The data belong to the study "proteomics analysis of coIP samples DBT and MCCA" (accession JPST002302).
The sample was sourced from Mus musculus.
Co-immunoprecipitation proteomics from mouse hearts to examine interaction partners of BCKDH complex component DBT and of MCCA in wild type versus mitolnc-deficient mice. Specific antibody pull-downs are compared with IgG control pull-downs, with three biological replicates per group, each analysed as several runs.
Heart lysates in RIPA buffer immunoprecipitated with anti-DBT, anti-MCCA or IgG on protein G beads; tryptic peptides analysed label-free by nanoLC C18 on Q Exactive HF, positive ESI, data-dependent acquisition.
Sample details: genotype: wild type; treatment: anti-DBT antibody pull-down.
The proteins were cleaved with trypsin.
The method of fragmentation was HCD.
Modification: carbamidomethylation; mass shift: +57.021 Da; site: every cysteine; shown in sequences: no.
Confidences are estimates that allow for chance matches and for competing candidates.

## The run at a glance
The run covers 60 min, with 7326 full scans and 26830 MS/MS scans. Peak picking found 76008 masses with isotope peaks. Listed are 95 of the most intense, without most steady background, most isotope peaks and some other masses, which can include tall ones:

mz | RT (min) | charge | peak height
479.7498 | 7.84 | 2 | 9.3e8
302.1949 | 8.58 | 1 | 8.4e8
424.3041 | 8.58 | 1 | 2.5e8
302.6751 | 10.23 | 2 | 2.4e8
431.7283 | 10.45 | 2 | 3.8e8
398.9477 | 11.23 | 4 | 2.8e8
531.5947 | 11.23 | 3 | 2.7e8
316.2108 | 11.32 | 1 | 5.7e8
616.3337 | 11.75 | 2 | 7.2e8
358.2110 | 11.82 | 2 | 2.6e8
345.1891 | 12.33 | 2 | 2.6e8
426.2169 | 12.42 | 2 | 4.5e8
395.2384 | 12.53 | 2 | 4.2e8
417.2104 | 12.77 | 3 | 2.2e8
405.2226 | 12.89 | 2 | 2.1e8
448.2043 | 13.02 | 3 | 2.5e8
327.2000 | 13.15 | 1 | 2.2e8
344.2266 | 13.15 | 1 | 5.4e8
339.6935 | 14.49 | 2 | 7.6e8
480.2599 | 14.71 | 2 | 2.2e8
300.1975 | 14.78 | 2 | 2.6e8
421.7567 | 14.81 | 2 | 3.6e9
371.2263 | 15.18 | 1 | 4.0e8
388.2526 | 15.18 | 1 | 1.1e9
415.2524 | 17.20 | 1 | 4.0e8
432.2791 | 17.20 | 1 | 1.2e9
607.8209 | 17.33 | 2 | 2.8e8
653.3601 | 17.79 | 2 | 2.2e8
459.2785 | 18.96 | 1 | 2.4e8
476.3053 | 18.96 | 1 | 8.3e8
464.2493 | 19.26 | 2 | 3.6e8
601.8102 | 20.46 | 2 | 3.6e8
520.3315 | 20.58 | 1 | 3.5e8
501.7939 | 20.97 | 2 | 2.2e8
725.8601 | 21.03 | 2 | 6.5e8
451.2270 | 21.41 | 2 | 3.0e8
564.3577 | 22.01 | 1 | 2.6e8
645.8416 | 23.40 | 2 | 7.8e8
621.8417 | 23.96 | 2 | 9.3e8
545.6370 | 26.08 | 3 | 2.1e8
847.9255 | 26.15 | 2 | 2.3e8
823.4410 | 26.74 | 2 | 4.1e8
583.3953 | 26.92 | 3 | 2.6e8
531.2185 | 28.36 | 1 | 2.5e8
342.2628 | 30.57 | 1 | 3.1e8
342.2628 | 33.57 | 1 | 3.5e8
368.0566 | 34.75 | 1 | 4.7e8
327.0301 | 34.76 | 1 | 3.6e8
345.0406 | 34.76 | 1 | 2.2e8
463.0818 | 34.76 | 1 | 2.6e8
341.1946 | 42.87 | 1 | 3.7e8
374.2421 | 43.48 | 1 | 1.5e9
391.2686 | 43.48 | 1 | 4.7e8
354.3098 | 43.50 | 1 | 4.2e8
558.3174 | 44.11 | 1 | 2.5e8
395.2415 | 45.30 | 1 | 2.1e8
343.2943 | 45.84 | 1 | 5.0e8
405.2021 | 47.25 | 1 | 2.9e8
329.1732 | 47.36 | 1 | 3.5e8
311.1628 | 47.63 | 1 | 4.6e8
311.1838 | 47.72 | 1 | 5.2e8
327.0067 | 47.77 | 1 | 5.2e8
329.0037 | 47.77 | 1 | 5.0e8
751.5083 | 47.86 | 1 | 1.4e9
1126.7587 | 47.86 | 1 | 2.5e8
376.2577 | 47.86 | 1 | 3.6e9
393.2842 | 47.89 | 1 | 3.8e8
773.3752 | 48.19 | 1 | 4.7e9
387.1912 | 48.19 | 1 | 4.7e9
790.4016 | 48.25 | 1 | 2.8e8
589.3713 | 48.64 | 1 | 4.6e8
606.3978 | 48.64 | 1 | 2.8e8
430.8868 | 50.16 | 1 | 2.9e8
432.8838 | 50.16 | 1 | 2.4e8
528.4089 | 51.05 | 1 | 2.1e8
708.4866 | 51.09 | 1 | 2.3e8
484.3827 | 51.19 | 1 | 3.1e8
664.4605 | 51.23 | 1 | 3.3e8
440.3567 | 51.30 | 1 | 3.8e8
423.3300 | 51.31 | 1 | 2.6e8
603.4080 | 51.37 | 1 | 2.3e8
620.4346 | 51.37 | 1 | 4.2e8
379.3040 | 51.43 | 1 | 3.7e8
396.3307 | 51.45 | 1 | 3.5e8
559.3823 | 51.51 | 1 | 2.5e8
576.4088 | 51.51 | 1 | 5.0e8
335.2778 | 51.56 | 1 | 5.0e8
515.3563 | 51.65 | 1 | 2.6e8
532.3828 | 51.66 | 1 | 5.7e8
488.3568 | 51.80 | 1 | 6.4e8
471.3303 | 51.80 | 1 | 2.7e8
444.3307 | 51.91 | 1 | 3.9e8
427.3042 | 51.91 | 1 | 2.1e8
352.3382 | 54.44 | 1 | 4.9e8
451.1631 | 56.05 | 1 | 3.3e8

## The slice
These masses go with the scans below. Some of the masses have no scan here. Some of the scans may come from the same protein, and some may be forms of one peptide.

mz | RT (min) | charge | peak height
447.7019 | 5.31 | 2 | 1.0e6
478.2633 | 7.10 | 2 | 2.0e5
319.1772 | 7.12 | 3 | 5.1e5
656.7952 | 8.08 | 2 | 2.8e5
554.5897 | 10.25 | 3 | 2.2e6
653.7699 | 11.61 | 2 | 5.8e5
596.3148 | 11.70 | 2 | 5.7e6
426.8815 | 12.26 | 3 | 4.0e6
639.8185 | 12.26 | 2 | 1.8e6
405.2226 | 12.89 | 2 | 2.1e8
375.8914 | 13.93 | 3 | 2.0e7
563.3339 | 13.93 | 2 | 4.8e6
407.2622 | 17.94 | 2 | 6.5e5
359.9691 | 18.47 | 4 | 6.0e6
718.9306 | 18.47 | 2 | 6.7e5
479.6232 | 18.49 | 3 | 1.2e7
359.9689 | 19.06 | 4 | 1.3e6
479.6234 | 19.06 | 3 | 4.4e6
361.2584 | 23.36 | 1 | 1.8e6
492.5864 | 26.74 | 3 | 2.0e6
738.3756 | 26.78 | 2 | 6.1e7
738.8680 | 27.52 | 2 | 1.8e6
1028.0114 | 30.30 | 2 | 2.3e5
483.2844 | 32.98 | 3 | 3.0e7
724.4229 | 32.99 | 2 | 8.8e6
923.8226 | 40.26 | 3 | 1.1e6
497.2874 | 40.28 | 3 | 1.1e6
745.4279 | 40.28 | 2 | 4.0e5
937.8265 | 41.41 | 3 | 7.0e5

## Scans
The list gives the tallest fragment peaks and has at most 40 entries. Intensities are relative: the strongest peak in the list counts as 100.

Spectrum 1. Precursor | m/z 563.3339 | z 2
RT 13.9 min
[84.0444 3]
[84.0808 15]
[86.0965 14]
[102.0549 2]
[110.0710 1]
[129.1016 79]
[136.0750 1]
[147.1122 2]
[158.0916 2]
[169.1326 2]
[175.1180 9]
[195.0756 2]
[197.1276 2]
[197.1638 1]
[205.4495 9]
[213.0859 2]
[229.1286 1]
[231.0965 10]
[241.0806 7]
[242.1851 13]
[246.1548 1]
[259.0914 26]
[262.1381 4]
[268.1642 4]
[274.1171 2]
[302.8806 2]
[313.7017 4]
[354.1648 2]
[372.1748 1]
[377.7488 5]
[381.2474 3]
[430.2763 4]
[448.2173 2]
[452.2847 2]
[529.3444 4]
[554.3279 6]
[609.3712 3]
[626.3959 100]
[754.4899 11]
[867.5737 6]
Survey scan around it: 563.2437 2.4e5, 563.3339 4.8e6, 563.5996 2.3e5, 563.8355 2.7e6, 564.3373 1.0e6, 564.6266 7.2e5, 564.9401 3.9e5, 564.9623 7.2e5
Interpretation: EELKPVALAR
Estimated probability: 99%
Close rivals: none
From: Lipoamide acyltransferase component of branched-chain alpha-keto acid dehydrogenase complex, mitochondrial (Dbt, P53395)
Ion assignments: immonium E-H2O 84.0444, immonium K-NH3 84.0808, immonium L/I 86.0965, a1 102.0549, y1-NH3 158.0916, int(PV-CO) 169.1326, y1 175.1180, int(PV) 197.1276, y2-NH3 229.1286, a2 231.0965, b2-H2O 241.0806, int(LK) 242.1851, y2 246.1548, b2 259.0914, int(PVA) 268.1642, y6^2 313.7017, b3-H2O 354.1648, b3 372.1748, y7^2 377.7488, int(PVAL) 381.2474, y4 430.2763, int(PVALA) 452.2847, y5 529.3444, parent-H2O^2 554.3279, y6-NH3 609.3712, y6 626.3959, y7 754.4899, y8 867.5737

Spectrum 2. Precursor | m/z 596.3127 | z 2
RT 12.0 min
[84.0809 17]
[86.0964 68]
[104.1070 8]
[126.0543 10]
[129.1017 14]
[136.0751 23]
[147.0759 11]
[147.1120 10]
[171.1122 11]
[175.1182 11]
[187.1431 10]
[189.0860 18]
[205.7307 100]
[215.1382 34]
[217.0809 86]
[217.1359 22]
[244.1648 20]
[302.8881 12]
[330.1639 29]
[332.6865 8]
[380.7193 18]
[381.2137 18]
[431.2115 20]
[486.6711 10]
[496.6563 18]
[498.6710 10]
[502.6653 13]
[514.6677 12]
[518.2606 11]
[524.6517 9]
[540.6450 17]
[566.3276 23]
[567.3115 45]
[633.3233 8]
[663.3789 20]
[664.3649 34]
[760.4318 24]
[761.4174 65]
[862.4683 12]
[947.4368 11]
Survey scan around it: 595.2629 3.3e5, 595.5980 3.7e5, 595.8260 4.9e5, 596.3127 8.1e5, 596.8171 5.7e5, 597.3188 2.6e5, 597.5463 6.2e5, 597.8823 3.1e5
Interpretation: SEITPPPPQ[+0.9840]PK
Estimated probability: 90%
Close rivals: none
From: Lipoamide acyltransferase component of branched-chain alpha-keto acid dehydrogenase complex, mitochondrial (Dbt, P53395)
Ion assignments: immonium K-NH3 84.0809, immonium L/I 86.0964, y1-H2O 129.1017, y1 147.1120, int(IT-CO) 187.1431, a2 189.0860, int(IT) 215.1382, b2 217.0809, y2 244.1648, b3 330.1639, y6^2 332.6865, y7^2 381.2137, b4 431.2115, int(PPPPQ[+0.9840]) 518.2606, y5 567.3115, y6 664.3649, y7 761.4174, y8 862.4683

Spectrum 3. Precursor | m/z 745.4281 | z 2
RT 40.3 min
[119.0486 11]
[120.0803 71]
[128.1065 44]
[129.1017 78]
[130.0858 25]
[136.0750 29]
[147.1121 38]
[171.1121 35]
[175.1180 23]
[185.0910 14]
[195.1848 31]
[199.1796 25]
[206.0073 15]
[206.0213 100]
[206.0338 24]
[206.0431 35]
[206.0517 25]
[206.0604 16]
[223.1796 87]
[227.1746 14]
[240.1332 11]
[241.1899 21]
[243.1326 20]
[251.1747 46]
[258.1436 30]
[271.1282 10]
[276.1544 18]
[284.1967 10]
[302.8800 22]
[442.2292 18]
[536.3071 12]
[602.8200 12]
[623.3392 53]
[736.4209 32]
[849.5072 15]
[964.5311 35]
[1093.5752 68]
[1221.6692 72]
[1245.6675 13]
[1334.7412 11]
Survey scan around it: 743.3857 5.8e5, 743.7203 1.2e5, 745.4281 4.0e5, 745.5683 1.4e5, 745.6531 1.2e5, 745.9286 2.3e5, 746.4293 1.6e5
Interpretation: ILK[+42.0106]EDILSFLEK
Estimated probability: 70%
Close rivals: [+42.0106]-ILKEDILSFLEK [30%]
Too few site-determining ions to place the modification firmly.
From: Lipoamide acyltransferase component of branched-chain alpha-keto acid dehydrogenase complex, mitochondrial (Dbt, P53395)
Ion assignments for the leading candidate: immonium F 120.0803, y1-H2O 129.1017, y1-NH3 130.0858, y1 147.1121, a2 199.1796, b2 227.1746, y2-H2O 258.1436, y2 276.1544, y4 536.3071, y5 623.3392, y6 736.4209, y7 849.5072, y8 964.5311, y9 1093.5752, y10-H2O 1245.6675

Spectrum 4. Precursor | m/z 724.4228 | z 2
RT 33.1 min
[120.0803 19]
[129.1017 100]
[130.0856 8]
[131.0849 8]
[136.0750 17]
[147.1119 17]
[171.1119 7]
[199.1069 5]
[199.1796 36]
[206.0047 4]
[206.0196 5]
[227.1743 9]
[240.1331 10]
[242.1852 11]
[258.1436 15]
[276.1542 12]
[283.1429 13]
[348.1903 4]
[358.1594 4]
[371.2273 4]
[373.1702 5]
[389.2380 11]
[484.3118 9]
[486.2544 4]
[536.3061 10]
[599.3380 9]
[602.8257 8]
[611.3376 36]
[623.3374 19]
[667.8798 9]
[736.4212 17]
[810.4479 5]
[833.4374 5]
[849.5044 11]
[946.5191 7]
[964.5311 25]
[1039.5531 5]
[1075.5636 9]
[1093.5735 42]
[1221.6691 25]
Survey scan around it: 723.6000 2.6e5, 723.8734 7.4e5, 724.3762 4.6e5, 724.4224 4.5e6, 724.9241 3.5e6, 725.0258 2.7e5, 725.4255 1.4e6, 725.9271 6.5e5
Interpretation: ILKEDILSFLEK
Estimated probability: 99%
Close rivals: none
From: Lipoamide acyltransferase component of branched-chain alpha-keto acid dehydrogenase complex, mitochondrial (Dbt, P53395)
Ion assignments: immonium F 120.0803, y1-H2O 129.1017, y1-NH3 130.0856, y1 147.1119, a2 199.1796, b2 227.1743, int(LK) 242.1852, y2-H2O 258.1436, y2 276.1542, int(LSF) 348.1903, int(EDI) 358.1594, y3-H2O 371.2273, int(KED) 373.1702, y3 389.2380, b4 484.3118, int(LKED) 486.2544, y4 536.3061, b5 599.3380, y10-NH3^2 602.8257, y10^2 611.3376, y5 623.3374, y11^2 667.8798, y6 736.4212, y7 849.5044, y8-H2O 946.5191, y8 964.5311, y9-H2O 1075.5636, y9 1093.5735, y10 1221.6691

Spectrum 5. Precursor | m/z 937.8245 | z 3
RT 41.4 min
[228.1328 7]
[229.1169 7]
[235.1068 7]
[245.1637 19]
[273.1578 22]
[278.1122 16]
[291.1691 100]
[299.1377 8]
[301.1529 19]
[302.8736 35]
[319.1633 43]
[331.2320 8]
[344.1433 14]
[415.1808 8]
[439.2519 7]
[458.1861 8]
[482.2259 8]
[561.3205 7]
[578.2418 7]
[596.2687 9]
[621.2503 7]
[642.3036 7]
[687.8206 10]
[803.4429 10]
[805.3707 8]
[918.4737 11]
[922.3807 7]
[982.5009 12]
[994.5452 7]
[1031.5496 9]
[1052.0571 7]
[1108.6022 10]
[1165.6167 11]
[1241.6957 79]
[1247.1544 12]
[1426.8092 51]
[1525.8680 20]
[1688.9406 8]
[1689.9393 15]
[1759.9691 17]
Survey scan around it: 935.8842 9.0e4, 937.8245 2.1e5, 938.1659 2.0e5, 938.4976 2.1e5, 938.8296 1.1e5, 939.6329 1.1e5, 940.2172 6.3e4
Interpretation: [+42.0106]-LYYNLDDIAYVGKPLIDIETEALK
Estimated probability: 80%
Close rivals: something else [20%]
From: Lipoamide acyltransferase component of branched-chain alpha-keto acid dehydrogenase complex, mitochondrial (Dbt, P53395), if the peptide is right
Ion assignments: int(NL) 228.1328, int(LD) 229.1169, int(AY) 235.1068, int(YN) 278.1122, a2 291.1691, b2-H2O 301.1529, b2 319.1633, y3 331.2320, int(LDD) 344.1433, int(DDIA) 415.1808, int(PLID) 439.2519, int(NLDD) 458.1861, b3 482.2259, y5 561.3205, b4 596.2687, y7 803.4429, y8 918.4737, b7-NH3 922.3807, y18^2 994.5452, y9 1031.5496, y19^2 1052.0571, y20^2 1108.6022, y21^2 1165.6167, y11 1241.6957, y22^2 1247.1544, y13 1426.8092, y14 1525.8680, y15 1688.9406, y15+i 1689.9393, y16 1759.9691

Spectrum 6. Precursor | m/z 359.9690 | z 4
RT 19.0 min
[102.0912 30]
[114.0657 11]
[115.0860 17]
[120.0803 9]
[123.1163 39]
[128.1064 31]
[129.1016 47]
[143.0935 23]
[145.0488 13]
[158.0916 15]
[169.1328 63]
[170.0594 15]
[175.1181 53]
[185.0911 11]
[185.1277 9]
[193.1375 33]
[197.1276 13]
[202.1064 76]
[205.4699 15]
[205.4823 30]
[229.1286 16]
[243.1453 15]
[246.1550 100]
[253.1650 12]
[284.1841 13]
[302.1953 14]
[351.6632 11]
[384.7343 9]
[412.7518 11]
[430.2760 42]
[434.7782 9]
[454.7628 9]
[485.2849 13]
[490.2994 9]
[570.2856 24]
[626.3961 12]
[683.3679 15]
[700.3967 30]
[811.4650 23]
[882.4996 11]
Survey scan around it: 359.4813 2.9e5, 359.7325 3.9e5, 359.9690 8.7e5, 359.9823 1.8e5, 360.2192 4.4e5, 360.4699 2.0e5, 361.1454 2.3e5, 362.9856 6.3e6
Against scan 1, the neutral mass is about 311.19 Da heavier. The peaks in common include scan 1's y1, y2, y4 and y6. Moved by the same mass: scan 1's b2 to 570.2856 (b4 here), b3 to 683.3679 (b5 here).
Interpretation: [+42.0106]-LREELKPVALAR
Estimated probability: 98%
Close rivals: none
From: Lipoamide acyltransferase component of branched-chain alpha-keto acid dehydrogenase complex, mitochondrial (Dbt, P53395)
Ion assignments: a1 128.1064, y1-NH3 158.0916, y1 175.1181, y2-NH3 229.1286, y2 246.1550, y4 430.2760, b7^2 454.7628, y9-NH3^2 490.2994, b4 570.2856, y6 626.3961, b5 683.3679, b6 811.4650

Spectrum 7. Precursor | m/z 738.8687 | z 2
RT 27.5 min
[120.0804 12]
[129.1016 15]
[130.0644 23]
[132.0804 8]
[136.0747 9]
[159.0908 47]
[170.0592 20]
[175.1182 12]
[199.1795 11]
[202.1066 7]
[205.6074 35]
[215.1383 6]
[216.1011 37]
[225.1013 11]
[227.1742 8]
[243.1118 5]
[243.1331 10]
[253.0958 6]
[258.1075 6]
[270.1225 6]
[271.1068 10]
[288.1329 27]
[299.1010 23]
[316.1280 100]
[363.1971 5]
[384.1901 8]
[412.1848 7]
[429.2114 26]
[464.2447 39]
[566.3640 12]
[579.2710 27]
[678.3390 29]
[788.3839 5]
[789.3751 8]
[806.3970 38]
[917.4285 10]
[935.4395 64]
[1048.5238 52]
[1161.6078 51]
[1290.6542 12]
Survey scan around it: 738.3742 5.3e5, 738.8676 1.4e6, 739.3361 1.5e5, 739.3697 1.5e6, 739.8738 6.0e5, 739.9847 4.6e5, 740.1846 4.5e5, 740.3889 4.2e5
Interpretation: WELLQ[+0.9840]QVDTSTR
Estimated probability: 99%
Close rivals: none
From: Keratin, type II cytoskeletal 1 (KRT1, P04264, Homo sapiens) (or a close relative), a common contaminant
Ion assignments: immonium W 159.0908, y1 175.1182, int(LL-CO) 199.1795, int(EL-CO) 215.1383, int(LL) 227.1742, int(EL) 243.1331, int(Q[+0.9840]Q) 258.1075, a2 288.1329, b2 316.1280, y3 363.1971, b3 429.2114, y4 464.2447, y5 579.2710, y6 678.3390, y7-H2O 788.3839, y7-NH3 789.3751, y7 806.3970, y8-H2O 917.4285, y8 935.4395, y9 1048.5238, y10 1161.6078, y11 1290.6542

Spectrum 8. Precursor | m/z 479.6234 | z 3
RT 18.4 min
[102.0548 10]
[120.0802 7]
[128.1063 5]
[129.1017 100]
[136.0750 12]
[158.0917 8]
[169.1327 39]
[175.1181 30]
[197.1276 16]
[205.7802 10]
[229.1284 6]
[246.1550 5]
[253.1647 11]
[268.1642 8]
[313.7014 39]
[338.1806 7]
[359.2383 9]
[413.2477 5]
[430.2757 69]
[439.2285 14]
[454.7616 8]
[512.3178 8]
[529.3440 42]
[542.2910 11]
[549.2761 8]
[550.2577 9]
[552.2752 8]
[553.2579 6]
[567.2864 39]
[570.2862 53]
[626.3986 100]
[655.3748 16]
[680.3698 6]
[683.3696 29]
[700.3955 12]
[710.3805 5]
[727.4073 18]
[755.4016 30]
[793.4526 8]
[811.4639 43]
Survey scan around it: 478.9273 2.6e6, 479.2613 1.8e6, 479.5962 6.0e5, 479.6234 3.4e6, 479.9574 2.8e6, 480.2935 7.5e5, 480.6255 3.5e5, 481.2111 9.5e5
Same neutral mass as scan 6, at another charge. Recurring here: scan 6's b4, b5, b6, b7^2, y1, y2, y4 and y6.
Interpretation: [+42.0106]-LREELKPVALAR
Estimated probability: 99%
Close rivals: none
From: Lipoamide acyltransferase component of branched-chain alpha-keto acid dehydrogenase complex, mitochondrial (Dbt, P53395)
Ion assignments: immonium E 102.0548, a1 128.1063, y1-NH3 158.0917, int(PV-CO) 169.1327, y1 175.1181, int(PV) 197.1276, y2-NH3 229.1284, y2 246.1550, int(PVA) 268.1642, y6^2 313.7014, y3 359.2383, a3 413.2477, y4 430.2757, b7^2 454.7616, y5-NH3 512.3178, y5 529.3440, a4 542.2910, b4-H2O 552.2752, b4-NH3 553.2579, b4 570.2862, y6 626.3986, a5 655.3748, b5 683.3696, b6-H2O 793.4526, b6 811.4639

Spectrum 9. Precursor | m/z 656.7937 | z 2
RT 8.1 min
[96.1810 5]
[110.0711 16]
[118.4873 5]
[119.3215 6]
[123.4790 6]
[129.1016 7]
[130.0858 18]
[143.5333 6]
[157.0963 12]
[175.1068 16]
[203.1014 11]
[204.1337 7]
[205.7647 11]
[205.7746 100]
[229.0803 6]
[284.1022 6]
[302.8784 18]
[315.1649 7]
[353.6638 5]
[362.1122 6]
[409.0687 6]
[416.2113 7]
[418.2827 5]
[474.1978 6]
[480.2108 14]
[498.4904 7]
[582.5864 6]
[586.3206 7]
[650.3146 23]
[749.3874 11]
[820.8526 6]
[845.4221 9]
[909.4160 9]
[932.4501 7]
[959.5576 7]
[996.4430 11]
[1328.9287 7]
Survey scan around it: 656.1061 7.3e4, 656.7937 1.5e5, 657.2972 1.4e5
Interpretation: not identified

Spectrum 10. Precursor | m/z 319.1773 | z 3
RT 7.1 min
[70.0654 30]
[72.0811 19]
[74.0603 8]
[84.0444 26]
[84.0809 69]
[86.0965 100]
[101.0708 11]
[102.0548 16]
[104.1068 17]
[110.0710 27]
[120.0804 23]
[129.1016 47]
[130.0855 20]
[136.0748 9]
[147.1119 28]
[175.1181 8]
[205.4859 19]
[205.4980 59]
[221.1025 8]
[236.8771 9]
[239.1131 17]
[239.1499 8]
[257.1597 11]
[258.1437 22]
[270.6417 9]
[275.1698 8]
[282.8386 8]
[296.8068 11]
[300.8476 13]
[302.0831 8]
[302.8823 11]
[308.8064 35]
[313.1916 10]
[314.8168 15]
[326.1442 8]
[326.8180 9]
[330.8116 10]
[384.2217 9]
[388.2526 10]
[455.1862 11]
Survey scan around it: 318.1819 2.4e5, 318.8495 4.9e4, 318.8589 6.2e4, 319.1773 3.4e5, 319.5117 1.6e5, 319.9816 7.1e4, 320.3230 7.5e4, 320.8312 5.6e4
Interpretation: STHEILQK
Estimated probability: 99%
Close rivals: none
From: Phosphorylase b kinase regulatory subunit beta (Phkb, Q7TSH2)
Ion assignments: y1^2 74.0603, immonium E-H2O 84.0444, immonium K-NH3 84.0809, immonium L/I 86.0965, immonium Q 101.0708, immonium E 102.0548, immonium H 110.0710, y1-H2O 129.1016, y1-NH3 130.0855, y1 147.1119, y2-H2O 257.1597, y2-NH3 258.1437, y2 275.1698, b3 326.1442, y6^2 384.2217, y3 388.2526, b4 455.1862

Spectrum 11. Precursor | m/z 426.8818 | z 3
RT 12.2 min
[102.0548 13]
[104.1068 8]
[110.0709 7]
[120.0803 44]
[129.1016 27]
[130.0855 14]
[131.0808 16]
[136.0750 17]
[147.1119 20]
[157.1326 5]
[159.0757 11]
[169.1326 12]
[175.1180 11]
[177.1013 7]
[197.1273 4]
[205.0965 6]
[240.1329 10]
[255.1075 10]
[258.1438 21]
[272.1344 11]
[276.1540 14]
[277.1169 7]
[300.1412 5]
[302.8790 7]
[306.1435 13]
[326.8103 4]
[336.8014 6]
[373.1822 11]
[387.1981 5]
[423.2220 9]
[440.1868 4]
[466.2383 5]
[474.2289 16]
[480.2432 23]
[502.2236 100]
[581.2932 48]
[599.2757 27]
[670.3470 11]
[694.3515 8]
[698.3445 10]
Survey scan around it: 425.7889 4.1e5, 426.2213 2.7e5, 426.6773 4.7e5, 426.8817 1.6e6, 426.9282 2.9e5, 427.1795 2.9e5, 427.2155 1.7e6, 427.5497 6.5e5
Interpretation: DRTEPVTGFQ[+0.9840]K
Estimated probability: 99%
Close rivals: none
From: Lipoamide acyltransferase component of branched-chain alpha-keto acid dehydrogenase complex, mitochondrial (Dbt, P53395)
Ion assignments: immonium E 102.0548, immonium F 120.0803, y1-H2O 129.1016, y1-NH3 130.0855, int(TG-CO) 131.0808, y1 147.1119, int(TG) 159.0757, int(PV-CO) 169.1326, int(GF-CO) 177.1013, int(PV) 197.1273, int(GF) 205.0965, b2-NH3 255.1075, y2-H2O 258.1438, b2 272.1344, y2 276.1540, int(FQ[+0.9840]) 277.1169, b5^2 300.1412, int(TGF) 306.1435, b3 373.1822, int(RTE) 387.1981, y3 423.2220, a4 474.2289, y4 480.2432, b4 502.2236, y5 581.2932, b5 599.2757, a6 670.3470, b6 698.3445

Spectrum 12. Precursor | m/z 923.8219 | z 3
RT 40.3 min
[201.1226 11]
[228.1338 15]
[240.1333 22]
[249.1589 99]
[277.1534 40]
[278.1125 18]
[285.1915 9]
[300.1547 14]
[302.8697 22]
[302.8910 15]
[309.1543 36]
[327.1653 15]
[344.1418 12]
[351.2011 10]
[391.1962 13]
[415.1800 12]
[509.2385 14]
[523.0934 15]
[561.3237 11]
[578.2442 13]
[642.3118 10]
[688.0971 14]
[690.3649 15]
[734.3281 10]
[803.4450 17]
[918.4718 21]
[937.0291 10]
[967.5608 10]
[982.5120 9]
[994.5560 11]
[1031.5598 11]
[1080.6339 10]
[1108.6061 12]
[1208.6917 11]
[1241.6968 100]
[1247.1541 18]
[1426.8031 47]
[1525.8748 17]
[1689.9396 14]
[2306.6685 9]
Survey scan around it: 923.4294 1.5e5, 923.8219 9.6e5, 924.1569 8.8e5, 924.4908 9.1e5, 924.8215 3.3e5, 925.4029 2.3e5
Interpretation: LYYNLDDIAYVGKPLIDIETEALK
Estimated probability: 99%
Close rivals: none
From: Lipoamide acyltransferase component of branched-chain alpha-keto acid dehydrogenase complex, mitochondrial (Dbt, P53395)
Ion assignments: int(NL) 228.1338, a2 249.1589, b2 277.1534, int(YN) 278.1125, int(VGK) 285.1915, int(DIA) 300.1547, int(LDD) 344.1418, int(YNL) 391.1962, int(DDIA) 415.1800, y5 561.3237, y6 690.3649, y7 803.4450, y8 918.4718, y17^2 937.0291, y18^2 994.5560, y9 1031.5598, y20^2 1108.6061, y11 1241.6968, y22^2 1247.1541, y13 1426.8031, y14 1525.8748

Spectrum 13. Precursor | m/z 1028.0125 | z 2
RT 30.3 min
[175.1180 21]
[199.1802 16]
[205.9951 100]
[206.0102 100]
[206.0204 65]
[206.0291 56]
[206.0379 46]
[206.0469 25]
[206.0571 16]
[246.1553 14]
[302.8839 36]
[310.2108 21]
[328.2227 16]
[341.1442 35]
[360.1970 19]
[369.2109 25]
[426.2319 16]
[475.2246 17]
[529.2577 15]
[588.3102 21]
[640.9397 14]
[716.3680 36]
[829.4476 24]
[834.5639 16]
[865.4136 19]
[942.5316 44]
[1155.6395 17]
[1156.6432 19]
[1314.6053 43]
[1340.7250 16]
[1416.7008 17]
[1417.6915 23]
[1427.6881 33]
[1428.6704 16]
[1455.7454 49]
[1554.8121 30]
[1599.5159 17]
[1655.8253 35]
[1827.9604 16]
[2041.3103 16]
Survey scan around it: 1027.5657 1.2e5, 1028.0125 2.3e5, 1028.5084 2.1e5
Interpretation: ATNIEVLSNTFQFTNEAR
Estimated probability: 80%
Close rivals: something else [20%]
From: Cold shock domain-containing protein E1 (Csde1, Q91W50), if the peptide is right
Ion assignments: y1 175.1180, y2 246.1553, b5 529.2577, y7 865.4136, y11 1314.6053, y12 1427.6881

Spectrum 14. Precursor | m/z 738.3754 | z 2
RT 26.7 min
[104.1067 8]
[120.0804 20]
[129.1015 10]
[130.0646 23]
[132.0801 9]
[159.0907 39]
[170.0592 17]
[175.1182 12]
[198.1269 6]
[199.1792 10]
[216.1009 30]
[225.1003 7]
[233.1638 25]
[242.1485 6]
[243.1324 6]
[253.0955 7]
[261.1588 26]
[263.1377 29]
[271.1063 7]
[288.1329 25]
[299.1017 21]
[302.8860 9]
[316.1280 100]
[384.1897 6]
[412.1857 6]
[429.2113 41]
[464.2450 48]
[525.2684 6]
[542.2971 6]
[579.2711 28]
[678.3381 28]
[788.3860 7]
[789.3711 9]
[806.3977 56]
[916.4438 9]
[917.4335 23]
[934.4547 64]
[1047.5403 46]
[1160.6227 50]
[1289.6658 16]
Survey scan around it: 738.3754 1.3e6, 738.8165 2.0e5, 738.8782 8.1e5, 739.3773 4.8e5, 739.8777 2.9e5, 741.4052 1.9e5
Relative to scan 7, this peptide measures about 0.99 Da lighter. Shared peaks include that scan's b2, b3, y1, y4, y5, y6 and y7. Moved by the same mass: scan 7's y8 to 934.4547, y9 to 1047.5403, y10 to 1160.6227, y11 to 1289.6658.
Interpretation: WELLQQVDTSTR
Estimated probability: 99%
Close rivals: none
From: Keratin, type II cytoskeletal 1 (KRT1, P04264, Homo sapiens) (or a close relative), a common contaminant
Ion assignments: immonium W 159.0907, y1 175.1182, int(LQ) 242.1485, int(EL) 243.1324, a2 288.1329, b2 316.1280, b3 429.2113, y4 464.2450, b4 542.2971, y5 579.2711, y6 678.3381, y7-H2O 788.3860, y7-NH3 789.3711, y7 806.3977, y8-H2O 916.4438, y8-NH3 917.4335, y8 934.4547, y9 1047.5403, y10 1160.6227, y11 1289.6658

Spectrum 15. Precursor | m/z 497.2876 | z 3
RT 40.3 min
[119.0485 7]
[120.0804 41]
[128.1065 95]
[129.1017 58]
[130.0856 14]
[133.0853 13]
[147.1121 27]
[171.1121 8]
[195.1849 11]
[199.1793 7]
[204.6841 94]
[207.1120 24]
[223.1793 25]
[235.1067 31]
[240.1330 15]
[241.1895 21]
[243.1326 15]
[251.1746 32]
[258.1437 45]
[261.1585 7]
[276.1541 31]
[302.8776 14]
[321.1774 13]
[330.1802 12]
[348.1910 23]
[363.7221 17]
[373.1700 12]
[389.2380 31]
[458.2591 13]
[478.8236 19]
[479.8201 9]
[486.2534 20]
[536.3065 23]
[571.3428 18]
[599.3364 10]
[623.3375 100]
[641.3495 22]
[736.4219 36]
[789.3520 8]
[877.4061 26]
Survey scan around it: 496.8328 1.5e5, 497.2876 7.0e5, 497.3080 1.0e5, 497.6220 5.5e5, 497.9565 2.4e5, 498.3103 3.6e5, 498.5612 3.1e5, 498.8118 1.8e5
Relative to scan 4, this peptide measures about 42.01 Da heavier. Recurring here: that scan's y1, y2, y3, y4, y5 and y6. Shifted by that mass: that scan's b5 to 641.3495.
Interpretation: [+42.0106]-ILKEDILSFLEK
Estimated probability: 65%
Close rivals: ILK[+42.0106]EDILSFLEK [35%]
Too few site-determining ions to place the modification firmly.
From: Lipoamide acyltransferase component of branched-chain alpha-keto acid dehydrogenase complex, mitochondrial (Dbt, P53395)
Ion assignments for the leading candidate: immonium F 120.0804, a1 128.1065, y1-H2O 129.1017, y1-NH3 130.0856, y1 147.1121, int(SF-CO) 207.1120, int(SF) 235.1067, a2 241.1895, int(LE) 243.1326, b2-H2O 251.1746, y2-H2O 258.1437, int(FL) 261.1585, y2 276.1541, b5^2 321.1774, int(LSF-H2O) 330.1802, int(LSF) 348.1910, int(KED) 373.1700, y3 389.2380, int(LKED) 486.2534, y4 536.3065, b10-NH3^2 599.3364, y5 623.3375, b5 641.3495, y6 736.4219

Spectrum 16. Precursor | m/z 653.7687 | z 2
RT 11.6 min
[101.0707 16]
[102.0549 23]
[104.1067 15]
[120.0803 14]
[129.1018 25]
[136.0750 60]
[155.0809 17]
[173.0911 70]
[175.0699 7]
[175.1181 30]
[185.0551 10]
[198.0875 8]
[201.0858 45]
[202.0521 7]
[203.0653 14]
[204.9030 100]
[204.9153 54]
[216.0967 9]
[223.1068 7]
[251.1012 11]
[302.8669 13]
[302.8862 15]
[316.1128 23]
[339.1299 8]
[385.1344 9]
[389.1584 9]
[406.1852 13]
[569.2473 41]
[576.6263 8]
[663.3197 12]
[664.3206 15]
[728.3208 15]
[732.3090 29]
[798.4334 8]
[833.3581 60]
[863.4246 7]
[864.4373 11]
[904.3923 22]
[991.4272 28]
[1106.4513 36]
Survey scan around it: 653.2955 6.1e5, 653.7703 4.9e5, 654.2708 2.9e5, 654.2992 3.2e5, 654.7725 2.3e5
Interpretation: AEDSATYYCAR
Estimated probability: 99%
Close rivals: none
From: Ig heavy chain Mem5 (P84751)
Ion assignments: immonium E 102.0549, immonium Y 136.0750, a2 173.0911, int(DS-CO) 175.0699, y1 175.1181, int(DS-H2O) 185.0551, b2 201.0858, int(DS) 203.0653, b3 316.1128, b4-H2O 385.1344, y3-NH3 389.1584, y3 406.1852, y4 569.2473, y5 732.3090, y6 833.3581, y7 904.3923, y8 991.4272, y9 1106.4513

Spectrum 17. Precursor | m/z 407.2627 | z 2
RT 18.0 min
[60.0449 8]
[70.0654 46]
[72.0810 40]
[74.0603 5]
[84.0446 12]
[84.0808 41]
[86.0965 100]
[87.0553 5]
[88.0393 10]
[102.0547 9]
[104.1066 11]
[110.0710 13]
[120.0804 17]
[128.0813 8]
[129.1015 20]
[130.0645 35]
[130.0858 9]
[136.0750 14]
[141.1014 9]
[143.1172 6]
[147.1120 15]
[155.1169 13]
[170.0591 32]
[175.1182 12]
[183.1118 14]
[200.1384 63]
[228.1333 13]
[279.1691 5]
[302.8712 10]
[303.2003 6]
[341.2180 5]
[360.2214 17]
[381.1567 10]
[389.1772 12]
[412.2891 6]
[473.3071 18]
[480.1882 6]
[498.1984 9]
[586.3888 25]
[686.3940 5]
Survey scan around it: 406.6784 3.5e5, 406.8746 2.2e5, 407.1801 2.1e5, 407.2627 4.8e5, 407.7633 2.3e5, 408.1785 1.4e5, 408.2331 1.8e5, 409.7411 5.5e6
Interpretation: NIILGGVK
Estimated probability: 85%
Close rivals: something else [15%]
Ion assignments: immonium V 72.0810, immonium K-NH3 84.0808, immonium L/I 86.0965, a1 87.0553, y1-H2O 129.1015, y1-NH3 130.0858, y1 147.1120, a2 200.1384, b2 228.1333, y3 303.2003, b3 341.2180, y4 360.2214, y5 473.3071, y6 586.3888

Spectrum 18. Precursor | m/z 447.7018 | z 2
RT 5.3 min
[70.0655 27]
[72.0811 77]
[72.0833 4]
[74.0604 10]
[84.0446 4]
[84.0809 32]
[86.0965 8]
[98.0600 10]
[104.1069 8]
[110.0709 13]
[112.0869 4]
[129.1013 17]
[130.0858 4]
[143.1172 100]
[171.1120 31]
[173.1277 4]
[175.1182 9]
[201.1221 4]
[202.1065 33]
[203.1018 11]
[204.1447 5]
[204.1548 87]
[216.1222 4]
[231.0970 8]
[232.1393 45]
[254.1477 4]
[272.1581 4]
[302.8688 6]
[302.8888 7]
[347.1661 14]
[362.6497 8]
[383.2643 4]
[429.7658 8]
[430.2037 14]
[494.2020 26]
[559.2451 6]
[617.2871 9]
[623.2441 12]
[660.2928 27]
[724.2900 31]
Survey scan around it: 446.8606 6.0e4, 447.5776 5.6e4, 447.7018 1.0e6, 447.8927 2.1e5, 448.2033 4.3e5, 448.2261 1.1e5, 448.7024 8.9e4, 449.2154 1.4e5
Interpretation: AVTEM[+15.9949]N[+0.9840]GR
Estimated probability: 99%
Close rivals: none
From: Polyadenylate-binding protein 1 (Pabpc1, P29341) (or a close relative)
Ion assignments: immonium V 72.0811, immonium T 74.0604, immonium E-H2O 84.0446, immonium R-NH3 112.0869, a2 143.1172, b2 171.1120, int(VT-CO) 173.1277, y1 175.1182, int(VT) 201.1221, int(TE-CO) 203.1018, int(TE) 231.0970, y2 232.1393, b3-H2O 254.1477, b3 272.1581, y3 347.1661, y6^2 362.6497, y4-CH4SO 430.2037, y4 494.2020, y5-CH4SO 559.2451, y5 623.2441, y6-CH4SO 660.2928, y6 724.2900

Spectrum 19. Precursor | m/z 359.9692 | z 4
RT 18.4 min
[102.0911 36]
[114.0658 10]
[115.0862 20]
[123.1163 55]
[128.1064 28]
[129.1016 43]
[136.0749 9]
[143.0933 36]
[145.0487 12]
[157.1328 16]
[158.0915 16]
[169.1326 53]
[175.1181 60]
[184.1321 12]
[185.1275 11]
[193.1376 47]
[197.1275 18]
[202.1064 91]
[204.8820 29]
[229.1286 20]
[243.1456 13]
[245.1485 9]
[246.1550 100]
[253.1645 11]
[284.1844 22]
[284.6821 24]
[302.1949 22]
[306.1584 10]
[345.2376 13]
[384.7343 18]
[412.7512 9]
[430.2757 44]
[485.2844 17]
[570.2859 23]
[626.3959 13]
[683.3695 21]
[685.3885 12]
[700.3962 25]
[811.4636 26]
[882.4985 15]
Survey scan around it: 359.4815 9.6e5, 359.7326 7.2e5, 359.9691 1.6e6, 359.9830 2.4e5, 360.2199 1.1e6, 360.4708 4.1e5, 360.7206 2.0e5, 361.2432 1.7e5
Same neutral mass as scan 8, at another charge and at about the same time. Recurring here: that scan's b4, b5, b6, y1, y2, y4 and y6.
Interpretation: [+42.0106]-LREELKPVALAR
Estimated probability: 98%
Close rivals: none
From: Lipoamide acyltransferase component of branched-chain alpha-keto acid dehydrogenase complex, mitochondrial (Dbt, P53395)
Ion assignments: a1 128.1064, y1-NH3 158.0915, y1 175.1181, y2-NH3 229.1286, y2 246.1550, y4 430.2757, b4 570.2859, y6 626.3959, b5 683.3695, b6 811.4636

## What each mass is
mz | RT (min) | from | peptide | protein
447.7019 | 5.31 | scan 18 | AVTEM[+15.9949]N[+0.9840]GR | Pabpc1 (or a close relative)
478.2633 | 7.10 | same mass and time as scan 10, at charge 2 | STHEILQK | Phkb
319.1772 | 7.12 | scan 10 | STHEILQK | Phkb
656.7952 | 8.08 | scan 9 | unlabelled | -
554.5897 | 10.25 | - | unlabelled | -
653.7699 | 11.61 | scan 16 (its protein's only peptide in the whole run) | AEDSATYYCAR | Ig heavy chain Mem5 (P84751) (rests on one peptide)
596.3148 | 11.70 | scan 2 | SEITPPPPQ[+0.9840]PK | Dbt
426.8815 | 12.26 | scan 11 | DRTEPVTGFQ[+0.9840]K | Dbt
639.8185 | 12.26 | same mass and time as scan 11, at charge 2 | DRTEPVTGFQ[+0.9840]K | Dbt
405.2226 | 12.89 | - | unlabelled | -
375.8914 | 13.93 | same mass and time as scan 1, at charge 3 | EELKPVALAR | Dbt
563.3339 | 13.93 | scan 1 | EELKPVALAR | Dbt
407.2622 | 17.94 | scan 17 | NIILGGVK | -
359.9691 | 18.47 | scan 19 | [+42.0106]-LREELKPVALAR | Dbt
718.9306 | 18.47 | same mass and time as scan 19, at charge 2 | [+42.0106]-LREELKPVALAR | Dbt
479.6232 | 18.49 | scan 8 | [+42.0106]-LREELKPVALAR | Dbt
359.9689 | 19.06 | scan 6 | [+42.0106]-LREELKPVALAR | Dbt
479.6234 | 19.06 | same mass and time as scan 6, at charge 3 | [+42.0106]-LREELKPVALAR | Dbt
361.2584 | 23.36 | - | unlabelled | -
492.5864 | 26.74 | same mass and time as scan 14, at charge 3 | WELLQQVDTSTR | KRT1 of Homo sapiens (or a close relative), a contaminant
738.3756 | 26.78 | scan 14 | WELLQQVDTSTR | KRT1 of Homo sapiens (or a close relative), a contaminant
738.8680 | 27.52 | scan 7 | WELLQ[+0.9840]QVDTSTR | KRT1 of Homo sapiens (or a close relative), a contaminant
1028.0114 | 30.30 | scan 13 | ATNIEVLSNTFQFTNEAR (uncertain) | Csde1, if the peptide is right
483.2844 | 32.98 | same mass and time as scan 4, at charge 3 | ILKEDILSFLEK | Dbt
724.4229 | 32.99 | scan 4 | ILKEDILSFLEK | Dbt
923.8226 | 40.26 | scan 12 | LYYNLDDIAYVGKPLIDIETEALK | Dbt
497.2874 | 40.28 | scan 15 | [+42.0106]-ILKEDILSFLEK (site uncertain) | Dbt
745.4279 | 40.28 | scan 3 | ILK[+42.0106]EDILSFLEK (site uncertain) | Dbt
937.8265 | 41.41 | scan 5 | [+42.0106]-LYYNLDDIAYVGKPLIDIETEALK (uncertain) | Dbt, if the peptide is right

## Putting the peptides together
- Scans 1, 2, 3, 4, 6, 8, 11, 12, 15 and 19: 6 peptides of Lipoamide acyltransferase component of branched-chain alpha-keto acid dehydrogenase complex, mitochondrial (Dbt, P53395). These scans cover residues 121-144, 200-211, 223-233, 251-261 and 290-301 of its 482 residues. Scan 5 may belong here too.